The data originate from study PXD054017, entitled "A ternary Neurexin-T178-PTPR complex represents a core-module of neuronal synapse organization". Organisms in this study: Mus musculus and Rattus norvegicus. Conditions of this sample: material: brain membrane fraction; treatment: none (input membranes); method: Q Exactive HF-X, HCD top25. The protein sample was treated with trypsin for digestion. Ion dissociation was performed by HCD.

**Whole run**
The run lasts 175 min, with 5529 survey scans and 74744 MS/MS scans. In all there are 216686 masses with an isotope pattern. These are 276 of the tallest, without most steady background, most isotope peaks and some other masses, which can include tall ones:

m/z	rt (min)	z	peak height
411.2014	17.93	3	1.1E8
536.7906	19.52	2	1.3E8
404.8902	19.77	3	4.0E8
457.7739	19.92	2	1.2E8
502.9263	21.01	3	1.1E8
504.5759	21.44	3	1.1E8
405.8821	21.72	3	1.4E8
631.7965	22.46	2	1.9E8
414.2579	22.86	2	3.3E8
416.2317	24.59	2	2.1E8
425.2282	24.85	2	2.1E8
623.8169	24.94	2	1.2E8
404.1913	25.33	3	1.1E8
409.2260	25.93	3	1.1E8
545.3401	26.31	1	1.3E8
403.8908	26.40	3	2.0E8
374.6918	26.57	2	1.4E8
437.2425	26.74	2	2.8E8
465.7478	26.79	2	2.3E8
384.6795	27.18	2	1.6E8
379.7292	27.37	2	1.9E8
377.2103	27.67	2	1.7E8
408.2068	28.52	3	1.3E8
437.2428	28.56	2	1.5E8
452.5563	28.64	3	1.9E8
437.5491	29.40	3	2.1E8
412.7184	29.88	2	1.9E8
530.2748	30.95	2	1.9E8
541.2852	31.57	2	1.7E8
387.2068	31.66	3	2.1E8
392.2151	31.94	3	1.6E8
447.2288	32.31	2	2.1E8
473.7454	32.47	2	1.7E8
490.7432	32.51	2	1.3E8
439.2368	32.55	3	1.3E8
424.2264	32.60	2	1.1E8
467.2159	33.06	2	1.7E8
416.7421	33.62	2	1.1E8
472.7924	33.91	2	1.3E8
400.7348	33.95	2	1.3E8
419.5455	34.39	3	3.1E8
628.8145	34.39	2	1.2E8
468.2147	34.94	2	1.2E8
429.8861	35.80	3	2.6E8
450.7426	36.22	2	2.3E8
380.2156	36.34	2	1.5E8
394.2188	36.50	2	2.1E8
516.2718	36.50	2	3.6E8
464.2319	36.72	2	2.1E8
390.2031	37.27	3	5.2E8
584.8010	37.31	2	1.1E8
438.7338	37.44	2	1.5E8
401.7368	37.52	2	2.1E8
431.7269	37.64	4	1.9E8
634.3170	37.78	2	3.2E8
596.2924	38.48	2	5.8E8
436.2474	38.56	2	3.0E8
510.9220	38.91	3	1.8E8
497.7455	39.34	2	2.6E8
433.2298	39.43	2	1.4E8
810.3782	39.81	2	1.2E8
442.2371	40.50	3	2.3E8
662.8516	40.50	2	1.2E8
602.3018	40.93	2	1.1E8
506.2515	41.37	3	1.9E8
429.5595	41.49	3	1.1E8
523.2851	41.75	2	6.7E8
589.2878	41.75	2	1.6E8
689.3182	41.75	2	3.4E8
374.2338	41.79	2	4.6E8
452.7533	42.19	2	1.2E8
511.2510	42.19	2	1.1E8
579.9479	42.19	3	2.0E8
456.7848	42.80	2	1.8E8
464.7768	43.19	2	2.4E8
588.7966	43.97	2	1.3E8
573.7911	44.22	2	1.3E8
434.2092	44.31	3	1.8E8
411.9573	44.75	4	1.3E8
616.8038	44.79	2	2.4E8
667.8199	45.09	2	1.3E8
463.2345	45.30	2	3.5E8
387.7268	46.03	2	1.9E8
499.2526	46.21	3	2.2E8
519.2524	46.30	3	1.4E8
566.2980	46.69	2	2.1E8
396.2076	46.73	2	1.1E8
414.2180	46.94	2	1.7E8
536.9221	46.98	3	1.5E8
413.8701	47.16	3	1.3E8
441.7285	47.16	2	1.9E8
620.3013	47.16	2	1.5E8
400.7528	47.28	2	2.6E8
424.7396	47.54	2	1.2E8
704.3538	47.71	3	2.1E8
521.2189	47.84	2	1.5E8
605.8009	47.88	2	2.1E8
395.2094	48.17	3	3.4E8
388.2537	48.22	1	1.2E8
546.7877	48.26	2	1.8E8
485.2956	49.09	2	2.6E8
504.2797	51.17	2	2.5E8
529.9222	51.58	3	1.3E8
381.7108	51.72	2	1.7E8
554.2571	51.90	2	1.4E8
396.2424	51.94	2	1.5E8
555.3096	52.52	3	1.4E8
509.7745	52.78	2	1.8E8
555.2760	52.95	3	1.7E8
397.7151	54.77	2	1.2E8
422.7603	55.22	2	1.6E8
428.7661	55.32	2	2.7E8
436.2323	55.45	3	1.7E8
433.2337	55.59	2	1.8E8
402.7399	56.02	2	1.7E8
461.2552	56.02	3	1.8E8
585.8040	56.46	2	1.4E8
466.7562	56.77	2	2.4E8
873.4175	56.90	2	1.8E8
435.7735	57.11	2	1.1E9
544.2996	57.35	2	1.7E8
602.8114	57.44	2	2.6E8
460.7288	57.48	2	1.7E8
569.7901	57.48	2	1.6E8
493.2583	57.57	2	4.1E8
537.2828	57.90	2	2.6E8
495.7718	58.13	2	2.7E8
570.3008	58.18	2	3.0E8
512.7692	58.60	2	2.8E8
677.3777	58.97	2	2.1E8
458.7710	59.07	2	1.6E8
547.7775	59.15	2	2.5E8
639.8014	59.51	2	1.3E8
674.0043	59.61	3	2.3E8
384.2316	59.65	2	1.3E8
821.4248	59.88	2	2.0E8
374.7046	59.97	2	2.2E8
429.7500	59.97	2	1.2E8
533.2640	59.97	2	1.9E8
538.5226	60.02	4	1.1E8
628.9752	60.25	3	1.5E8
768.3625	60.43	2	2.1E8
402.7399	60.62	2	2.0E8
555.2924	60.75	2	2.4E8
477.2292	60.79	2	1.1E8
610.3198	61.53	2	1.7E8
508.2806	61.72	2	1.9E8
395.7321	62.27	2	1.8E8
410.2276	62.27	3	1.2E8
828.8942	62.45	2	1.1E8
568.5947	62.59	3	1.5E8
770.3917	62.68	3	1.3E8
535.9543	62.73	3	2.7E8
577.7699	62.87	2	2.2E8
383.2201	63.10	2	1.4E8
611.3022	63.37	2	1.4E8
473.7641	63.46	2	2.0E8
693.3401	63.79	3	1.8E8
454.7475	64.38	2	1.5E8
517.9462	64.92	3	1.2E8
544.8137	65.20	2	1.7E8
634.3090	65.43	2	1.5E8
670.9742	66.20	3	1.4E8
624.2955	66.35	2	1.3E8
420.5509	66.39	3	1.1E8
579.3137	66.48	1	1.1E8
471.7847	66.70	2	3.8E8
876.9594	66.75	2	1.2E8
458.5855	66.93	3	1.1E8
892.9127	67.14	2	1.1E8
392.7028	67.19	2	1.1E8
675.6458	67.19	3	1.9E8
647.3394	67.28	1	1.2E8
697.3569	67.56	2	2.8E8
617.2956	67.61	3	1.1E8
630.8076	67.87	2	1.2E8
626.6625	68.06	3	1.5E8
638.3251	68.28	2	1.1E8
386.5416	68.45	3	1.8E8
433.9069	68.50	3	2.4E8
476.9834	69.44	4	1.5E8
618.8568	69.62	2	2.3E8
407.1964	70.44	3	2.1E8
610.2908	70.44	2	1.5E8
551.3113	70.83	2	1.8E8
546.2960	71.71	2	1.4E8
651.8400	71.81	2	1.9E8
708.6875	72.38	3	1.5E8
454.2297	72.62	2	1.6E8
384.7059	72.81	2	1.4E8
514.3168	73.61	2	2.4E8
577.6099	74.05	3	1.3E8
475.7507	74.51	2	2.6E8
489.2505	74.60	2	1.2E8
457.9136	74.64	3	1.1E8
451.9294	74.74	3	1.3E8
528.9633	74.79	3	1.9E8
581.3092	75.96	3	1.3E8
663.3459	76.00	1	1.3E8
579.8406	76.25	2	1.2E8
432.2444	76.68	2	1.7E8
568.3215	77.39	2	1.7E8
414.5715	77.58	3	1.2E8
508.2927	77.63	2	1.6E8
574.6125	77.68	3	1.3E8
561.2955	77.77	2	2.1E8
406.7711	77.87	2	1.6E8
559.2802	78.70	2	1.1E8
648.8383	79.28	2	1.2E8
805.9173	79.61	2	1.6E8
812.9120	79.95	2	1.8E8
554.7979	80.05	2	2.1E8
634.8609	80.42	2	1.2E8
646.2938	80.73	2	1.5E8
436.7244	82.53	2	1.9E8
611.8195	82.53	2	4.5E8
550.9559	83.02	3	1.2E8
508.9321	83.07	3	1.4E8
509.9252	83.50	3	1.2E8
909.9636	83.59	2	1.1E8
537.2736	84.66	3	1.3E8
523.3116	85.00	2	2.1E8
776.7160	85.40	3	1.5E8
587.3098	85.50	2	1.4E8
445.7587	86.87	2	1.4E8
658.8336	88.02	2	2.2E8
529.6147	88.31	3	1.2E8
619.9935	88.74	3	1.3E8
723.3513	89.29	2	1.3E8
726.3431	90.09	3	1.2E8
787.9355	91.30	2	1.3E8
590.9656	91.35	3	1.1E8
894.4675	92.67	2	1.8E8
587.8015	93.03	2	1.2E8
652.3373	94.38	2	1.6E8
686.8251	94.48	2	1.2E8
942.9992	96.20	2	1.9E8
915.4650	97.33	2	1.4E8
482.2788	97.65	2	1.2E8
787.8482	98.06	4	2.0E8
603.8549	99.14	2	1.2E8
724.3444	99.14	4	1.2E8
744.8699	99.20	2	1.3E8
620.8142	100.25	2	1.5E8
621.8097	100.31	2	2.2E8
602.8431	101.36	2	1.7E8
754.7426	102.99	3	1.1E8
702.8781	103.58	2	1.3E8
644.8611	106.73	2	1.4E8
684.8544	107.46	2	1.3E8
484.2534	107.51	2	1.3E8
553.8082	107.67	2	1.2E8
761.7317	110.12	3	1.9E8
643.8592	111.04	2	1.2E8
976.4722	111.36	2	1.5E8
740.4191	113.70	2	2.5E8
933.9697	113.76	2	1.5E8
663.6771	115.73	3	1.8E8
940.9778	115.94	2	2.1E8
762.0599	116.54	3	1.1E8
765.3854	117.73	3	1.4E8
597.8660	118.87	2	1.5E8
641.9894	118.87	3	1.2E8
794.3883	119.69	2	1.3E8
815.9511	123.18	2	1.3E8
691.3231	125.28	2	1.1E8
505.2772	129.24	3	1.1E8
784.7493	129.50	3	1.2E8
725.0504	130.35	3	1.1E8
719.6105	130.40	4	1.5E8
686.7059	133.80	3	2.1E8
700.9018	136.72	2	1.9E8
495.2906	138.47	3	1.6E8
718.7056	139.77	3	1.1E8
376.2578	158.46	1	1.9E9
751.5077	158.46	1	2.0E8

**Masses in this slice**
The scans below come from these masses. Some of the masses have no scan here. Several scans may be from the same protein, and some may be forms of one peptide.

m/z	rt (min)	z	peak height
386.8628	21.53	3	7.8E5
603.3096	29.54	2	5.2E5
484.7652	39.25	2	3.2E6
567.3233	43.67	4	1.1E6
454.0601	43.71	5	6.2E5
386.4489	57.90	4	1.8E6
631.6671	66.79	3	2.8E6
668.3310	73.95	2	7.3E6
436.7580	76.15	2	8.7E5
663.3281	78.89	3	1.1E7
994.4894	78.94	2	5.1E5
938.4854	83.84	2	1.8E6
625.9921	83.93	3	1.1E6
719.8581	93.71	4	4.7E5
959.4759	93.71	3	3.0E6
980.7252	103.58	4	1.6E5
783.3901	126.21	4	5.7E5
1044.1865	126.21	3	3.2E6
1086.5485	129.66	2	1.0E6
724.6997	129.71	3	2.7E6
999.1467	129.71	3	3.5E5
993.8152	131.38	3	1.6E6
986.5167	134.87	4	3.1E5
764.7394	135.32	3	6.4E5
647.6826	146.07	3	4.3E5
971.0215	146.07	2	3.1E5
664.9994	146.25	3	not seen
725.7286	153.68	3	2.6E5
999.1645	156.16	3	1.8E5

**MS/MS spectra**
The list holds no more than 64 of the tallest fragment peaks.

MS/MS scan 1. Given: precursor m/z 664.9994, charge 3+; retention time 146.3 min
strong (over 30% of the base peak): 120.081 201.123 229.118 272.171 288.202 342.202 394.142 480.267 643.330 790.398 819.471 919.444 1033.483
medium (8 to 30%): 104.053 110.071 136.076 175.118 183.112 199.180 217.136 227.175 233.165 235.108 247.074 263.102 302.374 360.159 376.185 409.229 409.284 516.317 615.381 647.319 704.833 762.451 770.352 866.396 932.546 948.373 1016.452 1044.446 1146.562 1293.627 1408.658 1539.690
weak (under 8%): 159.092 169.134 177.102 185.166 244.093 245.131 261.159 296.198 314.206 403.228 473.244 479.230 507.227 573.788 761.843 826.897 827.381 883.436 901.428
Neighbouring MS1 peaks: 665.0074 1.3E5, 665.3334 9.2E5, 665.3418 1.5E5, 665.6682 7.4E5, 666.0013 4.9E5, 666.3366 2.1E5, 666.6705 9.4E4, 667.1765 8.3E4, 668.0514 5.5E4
Fragment assignments: [(175.12, "y1"), (288.20, "y2"), (1146.56, "y10"), (573.79, "y10(2+)"), (1293.63, "y11"), (647.32, "y11(2+)"), (1408.66, "y12"), (704.83, "y12(2+)"), (1539.69, "y13"), (770.35, "y13(2+)"), (827.38, "y14(2+)"), (227.18, "b2"), (1033.48, "b9"), (761.84, "y13-17(2+)"), (1016.45, "b9-17"), (199.18, "a2"), (394.14, "MS[+27.9949]F internal"), (104.05, "immonium M"), (120.08, "immonium F")]
Peptide: LLLNMS[+27.9949]FGEDGQQMILR
Match confidence: 90%

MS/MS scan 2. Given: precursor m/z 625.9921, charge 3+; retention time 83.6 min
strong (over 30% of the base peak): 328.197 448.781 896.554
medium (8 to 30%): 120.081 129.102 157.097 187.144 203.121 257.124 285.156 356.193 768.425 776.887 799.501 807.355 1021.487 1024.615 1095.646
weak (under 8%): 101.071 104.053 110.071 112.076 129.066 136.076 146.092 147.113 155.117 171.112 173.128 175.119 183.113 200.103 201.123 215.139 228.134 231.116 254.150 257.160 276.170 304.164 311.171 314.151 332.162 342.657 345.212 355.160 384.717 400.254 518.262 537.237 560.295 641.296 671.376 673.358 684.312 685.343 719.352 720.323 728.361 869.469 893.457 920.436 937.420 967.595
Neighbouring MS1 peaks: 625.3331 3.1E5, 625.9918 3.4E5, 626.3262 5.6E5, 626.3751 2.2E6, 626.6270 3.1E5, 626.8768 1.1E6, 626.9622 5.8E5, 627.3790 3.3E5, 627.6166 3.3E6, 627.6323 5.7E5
Fragment assignments: [(147.11, "y1"), (345.21, "y3"), (671.38, "y6"), (768.43, "y7"), (384.72, "y7(2+)"), (869.47, "y8"), (728.36, "y14(2+)"), (776.89, "y15(2+)"), (518.26, "y15(3+)"), (129.10, "y1-18"), (719.35, "y14-18(2+)"), (183.11, "a2"), (101.07, "immonium Q"), (110.07, "immonium H"), (120.08, "immonium F")]
Peptide: [-17.0265]-QVLPSGASHFTPPQTPTK
Match confidence: 90%
Further peaks fit a co-eluting peptide: GVAGAPPTVTLLR (2+, m/z 626.37): b2 157.10, y1 175.12, b3 228.13, b4 285.16, b5 356.19, y7 799.50, y8 896.55, y9 967.60, y10 1024.62, y11 1095.65

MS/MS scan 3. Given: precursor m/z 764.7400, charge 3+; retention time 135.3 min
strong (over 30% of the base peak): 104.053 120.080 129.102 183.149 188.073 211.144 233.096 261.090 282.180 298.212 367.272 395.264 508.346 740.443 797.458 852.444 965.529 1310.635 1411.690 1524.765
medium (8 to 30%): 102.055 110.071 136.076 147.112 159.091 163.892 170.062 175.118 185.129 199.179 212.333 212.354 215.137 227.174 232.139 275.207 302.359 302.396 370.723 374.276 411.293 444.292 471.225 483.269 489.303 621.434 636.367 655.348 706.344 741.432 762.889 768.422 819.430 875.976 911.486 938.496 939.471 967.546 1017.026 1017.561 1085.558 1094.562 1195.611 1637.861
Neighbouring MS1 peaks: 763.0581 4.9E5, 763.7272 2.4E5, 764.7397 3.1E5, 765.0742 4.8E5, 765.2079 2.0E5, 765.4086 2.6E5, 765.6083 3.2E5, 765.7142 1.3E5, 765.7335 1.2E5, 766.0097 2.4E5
Fragment assignments: [(147.11, "y1"), (275.21, "y2"), (374.28, "y3"), (489.30, "y4"), (636.37, "y5"), (852.44, "y7"), (965.53, "y8"), (483.27, "y8(2+)"), (1094.56, "y9"), (1195.61, "y10"), (1310.64, "y11"), (1411.69, "y12"), (706.34, "y12(2+)"), (1524.77, "y13"), (762.89, "y13(2+)"), (1637.86, "y14"), (819.43, "y14(2+)"), (875.98, "y15(2+)"), (911.49, "y16(2+)"), (261.09, "b2"), (471.23, "b4"), (655.35, "b6"), (768.42, "b7"), (129.10, "y1-18"), (233.10, "a2"), (740.44, "a7"), (183.15, "PI-28 internal"), (185.13, "IA internal"), (199.18, "II-28 internal"), (211.14, "PI internal"), (215.14, "IT internal"), (227.17, "II internal"), (282.18, "PIA internal"), (298.21, "IAI internal"), (395.26, "PIAI internal"), (411.29, "IAII internal"), (508.35, "PIAII internal"), (621.43, "PIAIII internal"), (102.06, "immonium E"), (104.05, "immonium M"), (120.08, "immonium F")]
Peptide: MEPIAIIITDTEISEFDVKK
Match confidence: 99%

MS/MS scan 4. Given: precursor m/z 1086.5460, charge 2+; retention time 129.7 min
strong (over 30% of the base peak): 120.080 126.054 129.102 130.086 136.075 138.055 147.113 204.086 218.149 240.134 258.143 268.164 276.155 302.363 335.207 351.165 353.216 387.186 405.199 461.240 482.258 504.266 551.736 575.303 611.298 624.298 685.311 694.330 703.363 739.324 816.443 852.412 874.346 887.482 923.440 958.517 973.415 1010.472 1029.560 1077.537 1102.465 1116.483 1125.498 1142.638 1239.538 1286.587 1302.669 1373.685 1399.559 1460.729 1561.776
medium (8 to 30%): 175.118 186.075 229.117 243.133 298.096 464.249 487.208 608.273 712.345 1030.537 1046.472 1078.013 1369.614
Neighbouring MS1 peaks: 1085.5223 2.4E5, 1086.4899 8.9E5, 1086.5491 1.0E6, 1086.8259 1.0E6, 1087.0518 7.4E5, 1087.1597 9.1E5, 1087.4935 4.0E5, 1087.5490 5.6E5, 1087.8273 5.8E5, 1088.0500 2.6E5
Fragment assignments: [(147.11, "y1"), (276.16, "y2"), (405.20, "y3"), (504.27, "y4"), (575.30, "y5"), (703.36, "y6"), (816.44, "y7"), (887.48, "y8"), (958.52, "y9"), (1029.56, "y10"), (1142.64, "y11"), (1302.67, "y12"), (1373.69, "y13"), (1460.73, "y14"), (1561.78, "y15"), (240.13, "b2"), (353.22, "b3"), (482.26, "b4"), (611.30, "b5"), (712.35, "b6"), (129.10, "y1-18"), (130.09, "y1-17"), (258.14, "y2-18"), (387.19, "y3-18"), (335.21, "b3-18"), (464.25, "b4-18"), (694.33, "b6-18"), (852.41, "b8-18"), (1077.54, "prec-18(2+)"), (1078.01, "prec-17(2+)"), (229.12, "VE internal"), (243.13, "LE internal")]
Peptide: [-17.0265]-QKLEETSAC[+57.0215]LAAALQAVEEK
Match confidence: 99%

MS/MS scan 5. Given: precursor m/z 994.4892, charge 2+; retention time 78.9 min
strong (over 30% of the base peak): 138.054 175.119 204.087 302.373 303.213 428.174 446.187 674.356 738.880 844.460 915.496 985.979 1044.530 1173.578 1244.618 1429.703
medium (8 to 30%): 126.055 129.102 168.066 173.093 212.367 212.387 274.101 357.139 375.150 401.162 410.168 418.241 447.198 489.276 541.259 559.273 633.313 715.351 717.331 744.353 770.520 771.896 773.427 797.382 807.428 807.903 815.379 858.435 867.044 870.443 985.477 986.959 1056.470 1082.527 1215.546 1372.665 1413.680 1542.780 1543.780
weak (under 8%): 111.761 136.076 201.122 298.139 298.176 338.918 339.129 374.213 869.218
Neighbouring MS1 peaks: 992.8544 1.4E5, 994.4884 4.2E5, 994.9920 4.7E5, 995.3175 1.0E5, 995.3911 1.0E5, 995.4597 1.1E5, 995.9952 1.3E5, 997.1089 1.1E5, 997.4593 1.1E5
Fragment assignments: [(175.12, "y1"), (303.21, "y2"), (418.24, "y3"), (489.28, "y4"), (674.36, "y6"), (773.43, "y7"), (844.46, "y8"), (915.50, "y9"), (1044.53, "y10"), (1173.58, "y11"), (1244.62, "y12"), (1372.67, "y13"), (1429.70, "y14"), (715.35, "y14(2+)"), (1542.78, "y15"), (771.90, "y15(2+)"), (274.10, "b3"), (375.15, "b4"), (446.19, "b5"), (559.27, "b6"), (744.35, "b8"), (815.38, "b9"), (1215.55, "b13"), (357.14, "b4-18"), (428.17, "b5-18"), (541.26, "b6-18"), (797.38, "b9-18"), (985.48, "prec-18(2+)"), (985.98, "prec-17(2+)"), (173.09, "TA internal"), (401.16, "AEEA internal"), (447.20, "b5 isotope"), (1543.78, "y15 isotope")]
Peptide: SGETALGQAEEAAVGQADKR
Match confidence: 99%

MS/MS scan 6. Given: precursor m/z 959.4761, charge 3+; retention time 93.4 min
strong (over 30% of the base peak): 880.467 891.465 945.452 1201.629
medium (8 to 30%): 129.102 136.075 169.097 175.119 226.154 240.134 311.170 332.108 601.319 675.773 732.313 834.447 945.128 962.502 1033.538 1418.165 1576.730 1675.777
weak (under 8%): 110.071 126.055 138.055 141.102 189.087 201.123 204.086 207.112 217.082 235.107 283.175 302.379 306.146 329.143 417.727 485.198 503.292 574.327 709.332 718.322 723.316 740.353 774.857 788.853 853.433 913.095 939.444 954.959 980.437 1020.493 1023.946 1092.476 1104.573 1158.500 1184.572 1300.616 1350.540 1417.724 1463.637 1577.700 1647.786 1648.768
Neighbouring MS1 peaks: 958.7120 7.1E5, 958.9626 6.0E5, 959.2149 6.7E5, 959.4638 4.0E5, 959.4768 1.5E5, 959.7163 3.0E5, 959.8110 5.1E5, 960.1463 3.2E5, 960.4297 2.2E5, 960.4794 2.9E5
Fragment assignments: [(175.12, "y1"), (503.29, "y4"), (574.33, "y5"), (834.45, "y7"), (417.73, "y7(2+)"), (891.47, "y8"), (962.50, "y9"), (1033.54, "y10"), (1104.57, "y11"), (1201.63, "y12"), (601.32, "y12(2+)"), (235.11, "b2"), (306.15, "b3"), (1350.54, "b12"), (675.77, "b12(2+)"), (1463.64, "b13"), (732.31, "b13(2+)"), (788.85, "b14(2+)"), (1675.78, "b15"), (723.32, "b13-18(2+)"), (207.11, "a2"), (1647.79, "a15"), (141.10, "PA-28 internal"), (169.10, "PA internal"), (189.09, "SE-28 internal"), (201.12, "TV internal"), (217.08, "SE internal"), (240.13, "PAA internal"), (311.17, "PAAA internal"), (332.11, "DSE internal"), (740.35, "PERDEL internal"), (136.08, "immonium Y"), (1648.77, "a15 isotope")]
Peptide: YAASDSEPERDELLVPAAAGPYATVQR
Match confidence: 99%

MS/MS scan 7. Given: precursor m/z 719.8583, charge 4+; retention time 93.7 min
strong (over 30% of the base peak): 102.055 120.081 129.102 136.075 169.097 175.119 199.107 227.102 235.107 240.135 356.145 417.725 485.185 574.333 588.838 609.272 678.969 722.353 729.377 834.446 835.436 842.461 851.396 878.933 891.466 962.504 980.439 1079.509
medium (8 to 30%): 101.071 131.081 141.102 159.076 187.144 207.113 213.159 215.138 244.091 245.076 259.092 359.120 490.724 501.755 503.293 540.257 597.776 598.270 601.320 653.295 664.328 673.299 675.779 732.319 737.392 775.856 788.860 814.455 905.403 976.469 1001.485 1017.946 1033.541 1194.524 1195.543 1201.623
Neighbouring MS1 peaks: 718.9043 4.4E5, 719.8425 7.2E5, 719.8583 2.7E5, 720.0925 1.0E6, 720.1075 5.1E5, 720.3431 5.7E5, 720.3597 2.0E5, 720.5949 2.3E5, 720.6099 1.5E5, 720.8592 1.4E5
Same neutral mass as scan 6, at another charge and at about the same time. Shared peaks include scan 6's y5, y7, y7(2+), y8, y9, y10, y12 and y12(2+).
Fragment assignments: [(175.12, "y1"), (503.29, "y4"), (574.33, "y5"), (737.39, "y6"), (834.45, "y7"), (417.73, "y7(2+)"), (891.47, "y8"), (962.50, "y9"), (1033.54, "y10"), (1201.62, "y12"), (601.32, "y12(2+)"), (235.11, "b2"), (675.78, "b12(2+)"), (732.32, "b13(2+)"), (788.86, "b14(2+)"), (207.11, "a2"), (240.14, "PAA internal"), (356.15, "EPE internal"), (101.07, "immonium Q"), (102.06, "immonium E"), (136.08, "immonium Y"), (835.44, "y7 isotope")]
Peptide: YAASDSEPERDELLVPAAAGPYATVQR
Match confidence: 99%

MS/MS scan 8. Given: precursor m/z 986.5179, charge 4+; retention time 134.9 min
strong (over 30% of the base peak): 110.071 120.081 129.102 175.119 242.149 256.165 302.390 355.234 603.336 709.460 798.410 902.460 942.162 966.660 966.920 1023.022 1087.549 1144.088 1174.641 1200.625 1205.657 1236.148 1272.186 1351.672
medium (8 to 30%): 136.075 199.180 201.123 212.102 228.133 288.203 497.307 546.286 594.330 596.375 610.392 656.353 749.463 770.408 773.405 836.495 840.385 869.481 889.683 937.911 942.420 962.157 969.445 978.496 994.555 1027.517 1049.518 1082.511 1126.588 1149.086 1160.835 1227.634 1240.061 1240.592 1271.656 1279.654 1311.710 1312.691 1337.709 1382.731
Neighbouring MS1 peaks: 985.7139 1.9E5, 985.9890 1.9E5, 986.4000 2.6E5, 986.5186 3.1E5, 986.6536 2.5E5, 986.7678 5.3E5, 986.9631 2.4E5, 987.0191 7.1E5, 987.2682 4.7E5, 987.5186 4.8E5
Fragment assignments: [(749.46, "y7"), (836.50, "y8"), (994.56, "y10"), (1205.66, "y12"), (603.34, "y12(2+)"), (1023.02, "y20(2+)"), (1087.55, "y21(2+)"), (1144.09, "y22(2+)"), (1200.63, "y23(2+)"), (1236.15, "y24(2+)"), (1271.66, "y25(2+)"), (1351.67, "y26(2+)"), (256.17, "b3"), (355.23, "b4"), (596.38, "b6"), (709.46, "b7"), (201.12, "y2-17"), (546.29, "y11-17(2+)"), (594.33, "y12-18(2+)"), (1227.63, "y24-17(2+)"), (129.10, "a2"), (212.10, "PN internal"), (228.13, "VQ internal"), (242.15, "QL internal"), (110.07, "immonium H")]
Peptide: VGVVQLLLSSNMC[+57.0215]AALLEPRPGDTTDPNGTSPLHLAAK
Match confidence: 90%

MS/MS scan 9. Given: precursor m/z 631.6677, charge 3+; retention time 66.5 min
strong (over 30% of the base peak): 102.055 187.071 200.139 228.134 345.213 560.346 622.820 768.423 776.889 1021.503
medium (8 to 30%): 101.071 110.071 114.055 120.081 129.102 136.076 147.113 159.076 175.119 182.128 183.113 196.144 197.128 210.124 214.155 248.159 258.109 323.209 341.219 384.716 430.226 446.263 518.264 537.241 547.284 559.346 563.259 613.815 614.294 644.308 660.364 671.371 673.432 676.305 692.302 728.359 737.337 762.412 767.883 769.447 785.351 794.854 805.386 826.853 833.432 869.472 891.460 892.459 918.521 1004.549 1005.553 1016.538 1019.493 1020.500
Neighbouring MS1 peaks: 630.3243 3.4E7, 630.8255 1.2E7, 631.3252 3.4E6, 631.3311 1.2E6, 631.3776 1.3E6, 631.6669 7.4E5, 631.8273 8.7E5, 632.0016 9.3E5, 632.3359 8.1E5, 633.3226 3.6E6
Compared with scan 2, the neutral mass is about 17.03 Da heavier. Shared peaks include that scan's y3, y6, y7, y7(2+), y8, y14(2+), y15(2+) and y15(3+).
Fragment assignments: [(147.11, "y1"), (248.16, "y2"), (345.21, "y3"), (446.26, "y4"), (671.37, "y6"), (768.42, "y7"), (384.72, "y7(2+)"), (869.47, "y8"), (1016.54, "y9"), (728.36, "y14(2+)"), (776.89, "y15(2+)"), (518.26, "y15(3+)"), (833.43, "y16(2+)"), (228.13, "b2"), (341.22, "b3"), (129.10, "y1-18"), (767.88, "y15-18(2+)"), (210.12, "b2-18"), (323.21, "b3-18"), (430.23, "b9-18(2+)"), (101.07, "a1"), (200.14, "a2"), (537.24, "PSGASH internal"), (110.07, "immonium H"), (120.08, "immonium F")]
Peptide: QVLPSGASHFTPPQTPTK
Match confidence: 99%

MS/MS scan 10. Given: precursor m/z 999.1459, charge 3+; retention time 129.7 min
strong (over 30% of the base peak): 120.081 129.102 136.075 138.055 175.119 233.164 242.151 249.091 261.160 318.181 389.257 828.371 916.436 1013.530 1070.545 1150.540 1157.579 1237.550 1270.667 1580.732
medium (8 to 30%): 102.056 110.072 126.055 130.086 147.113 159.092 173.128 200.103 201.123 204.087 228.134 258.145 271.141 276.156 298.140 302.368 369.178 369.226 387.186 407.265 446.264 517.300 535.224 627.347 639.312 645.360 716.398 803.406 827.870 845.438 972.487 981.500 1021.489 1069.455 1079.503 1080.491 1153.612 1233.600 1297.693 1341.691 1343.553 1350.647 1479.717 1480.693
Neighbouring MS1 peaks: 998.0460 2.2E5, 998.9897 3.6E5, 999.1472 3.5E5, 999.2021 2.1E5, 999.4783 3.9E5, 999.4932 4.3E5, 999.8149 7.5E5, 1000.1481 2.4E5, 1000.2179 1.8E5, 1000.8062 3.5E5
Fragment assignments: [(147.11, "y1"), (276.16, "y2"), (446.26, "y4"), (517.30, "y5"), (645.36, "y7"), (716.40, "y8"), (845.44, "y9"), (1013.53, "y11"), (1070.55, "y12"), (1157.58, "y13"), (1270.67, "y14"), (1341.69, "y15"), (249.09, "b2"), (1069.46, "b9"), (129.10, "y1-18"), (130.09, "y1-17"), (258.15, "y2-18"), (627.35, "y7-18"), (200.10, "AGA internal"), (242.15, "AAV internal"), (271.14, "QAA internal"), (298.14, "PAE internal"), (369.18, "PAEA internal"), (387.19, "ELSG internal"), (102.06, "immonium E"), (120.08, "immonium F")]
Peptide: M[+15.9949]TTFQDSELSGELQAALSGPAEAGAAAVEK
Match confidence: 90%

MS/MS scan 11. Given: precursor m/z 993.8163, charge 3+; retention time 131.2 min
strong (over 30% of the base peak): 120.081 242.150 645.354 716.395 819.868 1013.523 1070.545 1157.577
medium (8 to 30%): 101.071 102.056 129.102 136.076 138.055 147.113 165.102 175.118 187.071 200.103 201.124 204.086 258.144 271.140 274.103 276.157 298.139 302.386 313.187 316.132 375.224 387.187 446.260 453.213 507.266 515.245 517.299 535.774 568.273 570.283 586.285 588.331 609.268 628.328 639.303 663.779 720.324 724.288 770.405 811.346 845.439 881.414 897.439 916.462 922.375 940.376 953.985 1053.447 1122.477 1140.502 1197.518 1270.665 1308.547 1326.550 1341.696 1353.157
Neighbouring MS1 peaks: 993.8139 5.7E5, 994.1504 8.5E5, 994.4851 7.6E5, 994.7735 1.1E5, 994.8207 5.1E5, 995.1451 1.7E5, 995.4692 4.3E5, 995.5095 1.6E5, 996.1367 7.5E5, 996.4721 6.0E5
Relative to scan 10, the neutral mass is about 15.99 Da lighter. Shared peaks include scan 10's y7, y8, y9, y11, y12, y13, y14 and y15. Moved by the same mass: scan 10's b9 to 1053.45.
Fragment assignments: [(147.11, "y1"), (276.16, "y2"), (375.22, "y3"), (446.26, "y4"), (517.30, "y5"), (588.33, "y6"), (645.35, "y7"), (716.40, "y8"), (845.44, "y9"), (916.46, "y10"), (1013.52, "y11"), (507.27, "y11(2+)"), (1070.55, "y12"), (535.77, "y12(2+)"), (1157.58, "y13"), (1270.67, "y14"), (1341.70, "y15"), (609.27, "b5"), (724.29, "b6"), (940.38, "b8"), (1053.45, "b9"), (1140.50, "b10"), (1197.52, "b11"), (1326.55, "b12"), (129.10, "y1-18"), (258.14, "y2-18"), (628.33, "y7-17"), (570.28, "y13-18(2+)"), (316.13, "b3-18"), (922.38, "b8-18"), (1122.48, "b10-18"), (1308.55, "b12-18"), (187.07, "GE internal"), (200.10, "QA internal"), (201.12, "LS internal"), (242.15, "LQ internal"), (271.14, "QAA internal"), (274.10, "SGE internal"), (298.14, "PAE internal"), (313.19, "LQA internal"), (387.19, "ELSG internal"), (101.07, "immonium Q"), (102.06, "immonium E"), (120.08, "immonium F")]
Peptide: MTTFQDSELSGELQAALSGPAEAGAAAVEK
Match confidence: 99%

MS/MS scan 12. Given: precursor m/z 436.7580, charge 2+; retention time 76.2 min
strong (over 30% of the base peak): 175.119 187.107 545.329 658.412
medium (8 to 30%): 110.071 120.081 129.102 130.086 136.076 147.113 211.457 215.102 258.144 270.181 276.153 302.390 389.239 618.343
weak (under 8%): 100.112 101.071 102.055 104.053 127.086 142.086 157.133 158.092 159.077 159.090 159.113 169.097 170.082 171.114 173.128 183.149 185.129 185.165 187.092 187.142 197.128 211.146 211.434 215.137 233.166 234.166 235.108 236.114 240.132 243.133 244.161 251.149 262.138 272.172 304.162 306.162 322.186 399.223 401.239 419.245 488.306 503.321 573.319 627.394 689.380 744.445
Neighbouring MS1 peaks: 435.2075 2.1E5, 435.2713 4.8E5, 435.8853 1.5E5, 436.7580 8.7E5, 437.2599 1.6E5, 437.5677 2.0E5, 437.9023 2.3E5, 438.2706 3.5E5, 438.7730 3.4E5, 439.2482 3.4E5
Fragment assignments: [(147.11, "y1"), (276.15, "y2"), (389.24, "y3"), (488.31, "y4"), (545.33, "y5"), (658.41, "y6"), (215.10, "b2"), (129.10, "y1-18"), (130.09, "y1-17"), (258.14, "y2-18"), (187.11, "a2"), (171.11, "IG internal"), (215.14, "LE-28 internal"), (243.13, "LE internal"), (270.18, "VIG internal"), (399.22, "GVLE internal"), (102.06, "immonium E")]
Peptide: DVIGVLEK
Match confidence: 95%

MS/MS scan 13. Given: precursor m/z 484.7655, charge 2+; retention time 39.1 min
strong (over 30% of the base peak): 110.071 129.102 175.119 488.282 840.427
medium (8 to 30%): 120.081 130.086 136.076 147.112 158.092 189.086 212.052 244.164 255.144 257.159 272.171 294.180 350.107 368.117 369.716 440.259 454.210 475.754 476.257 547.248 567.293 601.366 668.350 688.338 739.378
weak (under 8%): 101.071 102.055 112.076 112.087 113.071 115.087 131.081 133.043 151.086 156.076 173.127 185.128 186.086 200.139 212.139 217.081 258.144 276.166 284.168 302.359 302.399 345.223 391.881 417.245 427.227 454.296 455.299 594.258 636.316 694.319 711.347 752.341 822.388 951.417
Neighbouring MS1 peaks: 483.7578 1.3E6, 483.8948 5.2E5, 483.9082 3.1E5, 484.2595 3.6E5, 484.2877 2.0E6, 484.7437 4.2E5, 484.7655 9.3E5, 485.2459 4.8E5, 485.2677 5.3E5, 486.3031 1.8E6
Fragment assignments: [(147.11, "y1"), (294.18, "y2"), (454.21, "y3"), (567.29, "y4"), (739.38, "y6"), (840.43, "y7"), (129.10, "y1-18"), (130.09, "y1-17"), (276.17, "y2-18"), (212.14, "b2-18"), (475.75, "prec-18(2+)"), (120.08, "immonium F"), (133.04, "immonium C(cam)")]
Peptide: KTATLC[+57.0215]FK
Match confidence: 99%

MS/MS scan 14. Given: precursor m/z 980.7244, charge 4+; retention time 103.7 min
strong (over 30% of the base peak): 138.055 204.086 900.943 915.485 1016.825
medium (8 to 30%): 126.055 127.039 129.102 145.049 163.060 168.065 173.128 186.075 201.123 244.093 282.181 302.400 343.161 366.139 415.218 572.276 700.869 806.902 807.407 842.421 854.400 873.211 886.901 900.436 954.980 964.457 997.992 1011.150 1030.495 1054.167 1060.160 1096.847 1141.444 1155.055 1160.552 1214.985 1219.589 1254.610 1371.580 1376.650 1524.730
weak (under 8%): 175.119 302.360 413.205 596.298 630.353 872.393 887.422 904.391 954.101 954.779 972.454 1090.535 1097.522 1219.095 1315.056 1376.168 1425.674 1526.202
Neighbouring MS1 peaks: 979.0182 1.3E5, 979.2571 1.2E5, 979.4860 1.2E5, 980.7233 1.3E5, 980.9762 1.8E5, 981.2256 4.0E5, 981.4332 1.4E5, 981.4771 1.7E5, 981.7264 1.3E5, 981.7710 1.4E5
Fragment assignments: [(175.12, "y1"), (630.35, "y5"), (915.49, "y8"), (1030.50, "y9"), (700.87, "y12(2+)"), (806.90, "y14(2+)"), (842.42, "y15(2+)"), (997.99, "y18(2+)"), (1219.10, "y22(2+)"), (1254.61, "y23(2+)"), (1376.17, "y25(2+)"), (1425.67, "y26(2+)"), (1524.73, "y28(2+)"), (1016.83, "y28(3+)"), (201.12, "b2"), (415.22, "b4"), (872.39, "b8"), (1097.52, "b31(3+)"), (282.18, "b3-18"), (596.30, "b6-18"), (854.40, "b8-18"), (173.13, "a2"), (343.16, "VDQ internal"), (413.21, "PTVD internal"), (807.41, "y14(2+) isotope"), (1219.59, "y22(2+) isotope"), (1376.65, "y25(2+) isotope")]
Peptide: VTVDQAEEPTVDQAEEAISSHAPDLKEN[+0.9840]GIDTEKPR
Match confidence: 90%

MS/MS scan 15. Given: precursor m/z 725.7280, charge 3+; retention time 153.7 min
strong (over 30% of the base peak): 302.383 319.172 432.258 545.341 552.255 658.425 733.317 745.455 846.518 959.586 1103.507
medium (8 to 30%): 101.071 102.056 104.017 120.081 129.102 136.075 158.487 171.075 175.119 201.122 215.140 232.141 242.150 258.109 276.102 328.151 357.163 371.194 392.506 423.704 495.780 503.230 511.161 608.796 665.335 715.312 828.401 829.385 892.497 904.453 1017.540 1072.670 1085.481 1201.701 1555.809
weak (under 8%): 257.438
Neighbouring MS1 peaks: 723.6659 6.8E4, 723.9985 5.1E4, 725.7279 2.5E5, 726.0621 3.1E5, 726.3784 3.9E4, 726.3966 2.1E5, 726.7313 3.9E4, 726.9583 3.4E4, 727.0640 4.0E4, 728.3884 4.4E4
Fragment assignments: [(175.12, "y1"), (232.14, "y2"), (319.17, "y3"), (432.26, "y4"), (545.34, "y5"), (658.43, "y6"), (745.46, "y7"), (846.52, "y8"), (959.59, "y9"), (1072.67, "y10"), (1201.70, "y11"), (276.10, "b2"), (503.23, "b4"), (733.32, "b6"), (1103.51, "b9"), (892.50, "y16-17(2+)"), (357.16, "b3-18"), (715.31, "b6-18"), (828.40, "b7-18"), (829.39, "b7-17"), (1085.48, "b9-18"), (201.12, "TV internal"), (215.14, "IT internal"), (242.15, "IQ internal"), (258.11, "QE internal"), (371.19, "EIQ internal"), (101.07, "immonium Q"), (102.06, "immonium E")]
Peptide: C[+71.0371]TVQTEIQEIITSILLSGR
Match confidence: 75%

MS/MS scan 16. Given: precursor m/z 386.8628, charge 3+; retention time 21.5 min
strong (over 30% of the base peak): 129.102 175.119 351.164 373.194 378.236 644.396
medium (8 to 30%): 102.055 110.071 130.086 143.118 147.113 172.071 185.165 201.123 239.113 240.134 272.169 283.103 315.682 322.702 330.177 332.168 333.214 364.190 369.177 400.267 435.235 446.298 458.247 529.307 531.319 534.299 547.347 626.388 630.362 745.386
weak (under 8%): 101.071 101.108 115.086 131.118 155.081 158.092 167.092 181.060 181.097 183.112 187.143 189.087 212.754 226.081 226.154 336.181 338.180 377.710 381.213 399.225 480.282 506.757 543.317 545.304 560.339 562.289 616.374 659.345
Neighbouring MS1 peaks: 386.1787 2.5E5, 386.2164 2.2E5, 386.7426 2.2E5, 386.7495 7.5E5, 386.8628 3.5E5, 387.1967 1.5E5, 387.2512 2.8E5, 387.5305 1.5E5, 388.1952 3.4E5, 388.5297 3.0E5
Fragment assignments: [(175.12, "y1"), (272.17, "y2"), (400.27, "y3"), (529.31, "y4"), (630.36, "y5"), (315.68, "y5(2+)"), (745.39, "y6"), (373.19, "y6(2+)"), (458.25, "y8(2+)"), (158.09, "y1-17"), (364.19, "y6-18(2+)"), (506.76, "y9-17(2+)"), (226.08, "b2-18"), (283.10, "b3-18"), (102.06, "a1"), (101.11, "immonium K")]
Peptide: ENGIDTEKPR
Match confidence: 95%

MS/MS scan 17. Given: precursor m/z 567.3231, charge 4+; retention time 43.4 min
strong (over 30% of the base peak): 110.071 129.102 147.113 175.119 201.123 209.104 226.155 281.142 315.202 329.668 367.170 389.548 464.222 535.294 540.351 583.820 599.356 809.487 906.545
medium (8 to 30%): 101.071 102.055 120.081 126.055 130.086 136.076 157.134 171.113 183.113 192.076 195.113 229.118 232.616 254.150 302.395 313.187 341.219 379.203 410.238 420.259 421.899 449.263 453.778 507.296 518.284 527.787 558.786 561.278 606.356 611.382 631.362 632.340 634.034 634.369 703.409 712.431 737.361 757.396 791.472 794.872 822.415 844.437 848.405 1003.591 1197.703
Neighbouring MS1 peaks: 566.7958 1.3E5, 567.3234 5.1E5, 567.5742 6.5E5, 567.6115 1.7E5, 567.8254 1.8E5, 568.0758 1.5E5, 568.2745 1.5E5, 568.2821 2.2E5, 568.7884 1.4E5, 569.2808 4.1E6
Fragment assignments: [(147.11, "y1"), (315.20, "y3"), (540.35, "y5"), (611.38, "y6"), (712.43, "y7"), (809.49, "y8"), (906.55, "y9"), (453.78, "y9(2+)"), (1003.59, "y10"), (1197.70, "y12"), (599.36, "y12(2+)"), (634.03, "y19(3+)"), (209.10, "b2"), (367.17, "b4"), (464.22, "b5"), (232.62, "b5(2+)"), (561.28, "b6"), (281.14, "b6(2+)"), (329.67, "b7(2+)"), (757.40, "b8"), (379.20, "b8(2+)"), (844.44, "b9"), (535.29, "b11(2+)"), (583.82, "b12(2+)"), (389.55, "b12(3+)"), (632.34, "b13(2+)"), (421.90, "b13(3+)"), (129.10, "y1-18"), (130.09, "y1-17"), (201.12, "y2-17"), (791.47, "y8-18"), (703.41, "y14-17(2+)"), (195.11, "PP internal"), (226.16, "PK internal"), (313.19, "SPK internal"), (410.24, "SPKP internal"), (420.26, "PKPP internal"), (606.36, "PPVSPK internal"), (110.07, "immonium H"), (634.37, "y19(3+) isotope")]
Peptide: AHGTPPPVSPKPPPPPTAPKPAK
Match confidence: 99%

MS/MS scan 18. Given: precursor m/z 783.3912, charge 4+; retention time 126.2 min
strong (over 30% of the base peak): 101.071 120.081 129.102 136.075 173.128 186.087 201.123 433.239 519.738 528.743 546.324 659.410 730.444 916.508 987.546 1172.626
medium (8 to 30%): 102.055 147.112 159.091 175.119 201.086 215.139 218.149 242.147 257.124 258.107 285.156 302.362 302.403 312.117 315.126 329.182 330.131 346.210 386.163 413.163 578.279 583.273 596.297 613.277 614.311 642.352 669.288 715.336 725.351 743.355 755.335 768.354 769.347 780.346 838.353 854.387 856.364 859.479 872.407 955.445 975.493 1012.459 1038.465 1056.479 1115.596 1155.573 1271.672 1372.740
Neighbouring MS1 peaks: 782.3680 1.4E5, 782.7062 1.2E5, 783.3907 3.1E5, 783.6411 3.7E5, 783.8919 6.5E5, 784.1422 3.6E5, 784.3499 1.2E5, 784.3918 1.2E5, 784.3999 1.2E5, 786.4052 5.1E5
Fragment assignments: [(147.11, "y1"), (218.15, "y2"), (346.21, "y3"), (433.24, "y4"), (546.32, "y5"), (659.41, "y6"), (730.44, "y7"), (859.48, "y8"), (916.51, "y9"), (987.55, "y10"), (1115.60, "y11"), (1172.63, "y12"), (1372.74, "y14"), (201.12, "b2"), (614.31, "b6"), (743.36, "b7"), (872.41, "b8"), (129.10, "y1-18"), (329.18, "y3-17"), (596.30, "b6-18"), (725.35, "b7-18"), (854.39, "b8-18"), (1056.48, "b10-18"), (173.13, "a2"), (186.09, "GQ internal"), (201.09, "AE internal"), (257.12, "GQA internal"), (258.11, "AGE internal"), (285.16, "VGQ internal"), (312.12, "AEE-18 internal"), (315.13, "DQA internal"), (330.13, "AEE internal"), (386.16, "GQAE internal"), (101.07, "immonium Q"), (102.06, "immonium E")]
Peptide: VTVDQAEETTVGQAEEATVGQAGEAILSQAK
Match confidence: 99%

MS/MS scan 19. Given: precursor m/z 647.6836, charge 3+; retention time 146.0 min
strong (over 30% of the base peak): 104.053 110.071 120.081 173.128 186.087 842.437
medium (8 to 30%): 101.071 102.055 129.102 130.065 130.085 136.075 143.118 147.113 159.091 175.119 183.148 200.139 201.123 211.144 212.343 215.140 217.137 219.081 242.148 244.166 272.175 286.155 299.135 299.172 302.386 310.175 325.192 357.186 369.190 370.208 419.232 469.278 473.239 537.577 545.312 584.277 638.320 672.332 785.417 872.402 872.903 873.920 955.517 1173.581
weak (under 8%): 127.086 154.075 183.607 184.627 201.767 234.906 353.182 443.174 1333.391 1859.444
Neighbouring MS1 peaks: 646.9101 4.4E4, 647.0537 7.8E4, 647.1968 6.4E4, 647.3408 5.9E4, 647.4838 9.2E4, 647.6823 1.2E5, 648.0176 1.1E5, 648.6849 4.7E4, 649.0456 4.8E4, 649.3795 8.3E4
Fragment assignments: [(147.11, "y1"), (310.18, "y2"), (473.24, "y3"), (672.33, "y5"), (785.42, "y6"), (842.44, "y7"), (955.52, "y8"), (1173.58, "y10"), (186.09, "b2"), (299.17, "b3"), (370.21, "b4"), (469.28, "b5"), (129.10, "y1-18"), (130.09, "y1-17"), (584.28, "y4-17"), (353.18, "b4-17"), (638.32, "b6-17"), (173.13, "LS-28 internal"), (201.12, "LS internal"), (219.08, "SM internal"), (242.15, "GLA internal"), (286.16, "VW internal"), (357.19, "AVW internal"), (101.07, "immonium Q"), (104.05, "immonium M"), (136.08, "immonium Y"), (159.09, "immonium W")]
Peptide: ANLAVWLSMIGLAQYYK
Match confidence: 99%

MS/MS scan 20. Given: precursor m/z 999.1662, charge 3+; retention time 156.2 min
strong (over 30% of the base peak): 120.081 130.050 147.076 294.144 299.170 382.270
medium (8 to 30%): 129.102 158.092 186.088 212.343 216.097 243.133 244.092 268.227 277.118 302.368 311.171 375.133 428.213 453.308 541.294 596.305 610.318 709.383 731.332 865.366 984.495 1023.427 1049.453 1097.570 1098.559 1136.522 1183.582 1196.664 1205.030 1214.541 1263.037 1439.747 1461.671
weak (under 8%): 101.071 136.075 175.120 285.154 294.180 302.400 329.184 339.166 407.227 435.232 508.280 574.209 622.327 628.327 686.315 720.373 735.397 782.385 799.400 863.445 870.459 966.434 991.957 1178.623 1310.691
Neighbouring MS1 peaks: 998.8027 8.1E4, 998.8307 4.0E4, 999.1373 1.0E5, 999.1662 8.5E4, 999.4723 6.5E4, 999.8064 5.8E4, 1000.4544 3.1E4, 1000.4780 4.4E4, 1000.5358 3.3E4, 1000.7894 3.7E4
Fragment assignments: [(147.08, "y1"), (294.14, "y2"), (407.23, "y3"), (508.28, "y4"), (622.33, "y5"), (735.40, "y6"), (863.45, "y7"), (186.09, "b2"), (299.17, "b3"), (428.21, "b4"), (541.29, "b5"), (628.33, "b6"), (984.50, "b9"), (1097.57, "b10"), (1196.66, "b11"), (1310.69, "b12"), (1439.75, "b13"), (130.05, "y1-17"), (277.12, "y2-17"), (610.32, "b6-18"), (709.38, "b7-18"), (1178.62, "b11-18"), (158.09, "a2"), (216.10, "NT internal"), (243.13, "IE internal"), (244.09, "NE internal"), (311.17, "INT-18 internal"), (329.18, "INT internal"), (101.07, "immonium Q"), (120.08, "immonium F"), (1098.56, "b10 isotope")]
Peptide: NAIELSVEQLVNEM[+15.9949]VSEDNQINTLFQ at M+2
Match confidence: 85%
Could also be: NAIELSVEQLVNEM[+15.9949]VSEDN[+0.9840]QINTLFQ at M+1 (5%)
The extra dalton could be deamidation or an isotope peak.

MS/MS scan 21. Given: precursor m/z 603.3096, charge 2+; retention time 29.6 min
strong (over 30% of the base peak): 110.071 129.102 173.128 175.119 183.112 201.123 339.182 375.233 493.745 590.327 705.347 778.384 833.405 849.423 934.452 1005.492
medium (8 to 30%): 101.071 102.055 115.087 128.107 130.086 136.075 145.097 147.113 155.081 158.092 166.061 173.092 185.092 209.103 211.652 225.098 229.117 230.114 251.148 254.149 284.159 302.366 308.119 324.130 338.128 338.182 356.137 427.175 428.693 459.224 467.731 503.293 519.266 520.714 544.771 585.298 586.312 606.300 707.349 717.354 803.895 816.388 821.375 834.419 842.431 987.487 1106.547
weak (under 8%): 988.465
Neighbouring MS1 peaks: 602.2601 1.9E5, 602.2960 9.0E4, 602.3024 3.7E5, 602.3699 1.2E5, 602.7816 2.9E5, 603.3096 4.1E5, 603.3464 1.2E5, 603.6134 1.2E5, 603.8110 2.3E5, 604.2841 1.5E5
Fragment assignments: [(175.12, "y1"), (503.29, "y4"), (590.33, "y5"), (705.35, "y6"), (833.41, "y7"), (934.45, "y8"), (467.73, "y8(2+)"), (1005.49, "y9"), (1106.55, "y10"), (201.12, "b2"), (158.09, "y1-17"), (816.39, "y7-17"), (459.22, "y8-17(2+)"), (987.49, "y9-18"), (988.47, "y9-17"), (544.77, "y10-18(2+)"), (183.11, "b2-18"), (254.15, "b3-18"), (173.13, "a2"), (145.10, "TA-28 internal"), (155.08, "TA-18 internal"), (173.09, "TA internal"), (230.11, "TQ internal"), (101.07, "immonium Q"), (834.42, "y7 isotope")]
Peptide: VTATQDSTNLR
Match confidence: 99%

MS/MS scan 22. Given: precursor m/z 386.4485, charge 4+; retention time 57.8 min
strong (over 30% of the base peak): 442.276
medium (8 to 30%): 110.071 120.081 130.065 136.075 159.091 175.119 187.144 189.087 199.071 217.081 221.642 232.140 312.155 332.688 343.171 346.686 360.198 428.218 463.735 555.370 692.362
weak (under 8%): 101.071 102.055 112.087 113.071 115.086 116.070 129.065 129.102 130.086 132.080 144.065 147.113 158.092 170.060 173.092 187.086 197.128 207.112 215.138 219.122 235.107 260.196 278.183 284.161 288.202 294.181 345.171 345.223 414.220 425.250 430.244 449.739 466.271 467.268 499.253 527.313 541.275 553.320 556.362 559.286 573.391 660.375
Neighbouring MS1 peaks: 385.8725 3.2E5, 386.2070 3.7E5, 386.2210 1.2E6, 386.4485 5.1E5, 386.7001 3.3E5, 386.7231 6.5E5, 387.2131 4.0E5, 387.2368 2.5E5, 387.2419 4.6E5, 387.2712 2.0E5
Fragment assignments: [(175.12, "y1"), (232.14, "y2"), (360.20, "y3"), (345.17, "b3"), (692.36, "b6"), (346.69, "b6(2+)"), (428.22, "b7(2+)"), (463.74, "b8(2+)"), (499.25, "b9(2+)"), (158.09, "y1-17"), (343.17, "y3-17"), (101.07, "immonium Q"), (110.07, "immonium H"), (112.09, "immonium R-17"), (136.08, "immonium Y"), (159.09, "immonium W")]
Peptide: GMRPLHYAAWQGR
Match confidence: 99%

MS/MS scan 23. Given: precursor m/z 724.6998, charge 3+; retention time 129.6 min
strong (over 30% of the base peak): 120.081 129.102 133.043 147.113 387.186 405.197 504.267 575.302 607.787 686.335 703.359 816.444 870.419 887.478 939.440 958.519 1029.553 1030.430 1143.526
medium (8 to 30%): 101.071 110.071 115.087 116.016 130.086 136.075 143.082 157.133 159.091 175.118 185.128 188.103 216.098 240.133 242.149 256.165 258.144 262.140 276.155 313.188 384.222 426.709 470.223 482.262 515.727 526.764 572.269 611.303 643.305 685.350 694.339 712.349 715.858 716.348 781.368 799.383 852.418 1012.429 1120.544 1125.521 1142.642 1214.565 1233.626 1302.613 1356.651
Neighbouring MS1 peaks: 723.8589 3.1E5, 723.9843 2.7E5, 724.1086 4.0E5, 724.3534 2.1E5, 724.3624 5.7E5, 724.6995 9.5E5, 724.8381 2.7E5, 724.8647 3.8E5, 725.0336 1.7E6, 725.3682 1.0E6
The same neutral mass as scan 4, at another charge and at about the same time. Shared peaks include that scan's y4, y5, y6, y7, y8, y9, y10 and y11.
Fragment assignments: [(147.11, "y1"), (276.16, "y2"), (405.20, "y3"), (504.27, "y4"), (575.30, "y5"), (703.36, "y6"), (816.44, "y7"), (887.48, "y8"), (958.52, "y9"), (1029.55, "y10"), (1142.64, "y11"), (240.13, "b2"), (482.26, "b4"), (611.30, "b5"), (712.35, "b6"), (799.38, "b7"), (870.42, "b8"), (515.73, "b9(2+)"), (1143.53, "b10"), (572.27, "b10(2+)"), (1214.57, "b11"), (607.79, "b11(2+)"), (643.31, "b12(2+)"), (1356.65, "b13"), (129.10, "y1-18"), (130.09, "y1-17"), (258.14, "y2-18"), (387.19, "y3-18"), (685.35, "y6-18"), (686.34, "y6-17"), (694.34, "b6-18"), (852.42, "b8-18"), (426.71, "b8-18(2+)"), (1012.43, "b9-18"), (1125.52, "b10-18"), (115.09, "AA-28 internal"), (143.08, "AA internal"), (157.13, "LA-28 internal"), (185.13, "LA internal"), (242.15, "LQ internal"), (256.17, "LAA internal"), (313.19, "ALQ internal"), (384.22, "AALQ internal"), (101.07, "immonium Q"), (133.04, "immonium C(cam)")]
Peptide: [-17.0265]-QKLEETSAC[+57.0215]LAAALQAVEEK
Match confidence: 99%

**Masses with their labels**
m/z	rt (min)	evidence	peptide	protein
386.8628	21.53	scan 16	ENGIDTEKPR	Akap5
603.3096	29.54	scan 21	VTATQDSTNLR	Enah
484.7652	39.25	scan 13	KTATLC[+57.0215]FK	Akap5
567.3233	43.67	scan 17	AHGTPPPVSPKPPPPPTAPKPAK	Caskin1
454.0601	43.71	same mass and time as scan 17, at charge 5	AHGTPPPVSPKPPPPPTAPKPAK	Caskin1
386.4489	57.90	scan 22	GMRPLHYAAWQGR	Caskin1 (or a close relative)
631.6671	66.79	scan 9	QVLPSGASHFTPPQTPTK	Caskin1
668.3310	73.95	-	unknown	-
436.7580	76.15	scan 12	DVIGVLEK	Ptk2b
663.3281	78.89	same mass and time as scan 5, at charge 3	SGETALGQAEEAAVGQADKR	Akap5
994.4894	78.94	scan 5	SGETALGQAEEAAVGQADKR	Akap5
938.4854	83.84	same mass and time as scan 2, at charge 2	[-17.0265]-QVLPSGASHFTPPQTPTK	Caskin1
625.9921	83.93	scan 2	[-17.0265]-QVLPSGASHFTPPQTPTK	Caskin1
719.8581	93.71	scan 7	YAASDSEPERDELLVPAAAGPYATVQR	Caskin1
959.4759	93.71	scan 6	YAASDSEPERDELLVPAAAGPYATVQR	Caskin1
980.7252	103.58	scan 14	VTVDQAEEPTVDQAEEAISSHAPDLKEN[+0.9840]GIDTEKPR	Akap5
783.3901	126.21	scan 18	VTVDQAEETTVGQAEEATVGQAGEAILSQAK	Akap5
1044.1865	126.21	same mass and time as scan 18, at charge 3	VTVDQAEETTVGQAEEATVGQAGEAILSQAK	Akap5
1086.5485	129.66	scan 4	[-17.0265]-QKLEETSAC[+57.0215]LAAALQAVEEK	Caskin1
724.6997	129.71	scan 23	[-17.0265]-QKLEETSAC[+57.0215]LAAALQAVEEK	Caskin1
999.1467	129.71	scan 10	M[+15.9949]TTFQDSELSGELQAALSGPAEAGAAAVEK	Caskin1
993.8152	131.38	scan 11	MTTFQDSELSGELQAALSGPAEAGAAAVEK	Caskin1
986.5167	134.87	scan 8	VGVVQLLLSSNMC[+57.0215]AALLEPRPGDTTDPNGTSPLHLAAK	Caskin1
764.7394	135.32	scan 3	MEPIAIIITDTEISEFDVKK	Akap5
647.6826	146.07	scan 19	ANLAVWLSMIGLAQYYK	Caskin1
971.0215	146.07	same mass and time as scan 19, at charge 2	ANLAVWLSMIGLAQYYK	Caskin1
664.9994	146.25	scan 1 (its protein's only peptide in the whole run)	LLLNMS[+27.9949]FGEDGQQMILR	Rttn (rests on one peptide)
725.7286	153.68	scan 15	C[+71.0371]TVQTEIQEIITSILLSGR (uncertain)	Ptk2b, if the peptide is right
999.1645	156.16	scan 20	NAIELSVEQLVNEM[+15.9949]VSEDNQINTLFQ at M+2	Akap5

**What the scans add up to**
- Scans 2, 4, 6, 7, 8, 9, 10, 11, 17, 19, 22 and 23: 8 peptides of Caskin-1 (Caskin1, Q6P9K8). These scans cover residues 82-94, 161-198, 548-564, 653-682, 769-786, 888-914, 1265-1287 and 1370-1389 of its 1431 residues. 1 of the peptides could also come from a close relative.
- Scans 3, 5, 13, 14, 16, 18 and 20: 7 peptides of A-kinase anchor protein 5 (Akap5, D3YVF0). These scans cover residues 31-38, 299-318, 394-424, 611-646, 653-672 and 720-745 of its 745 residues.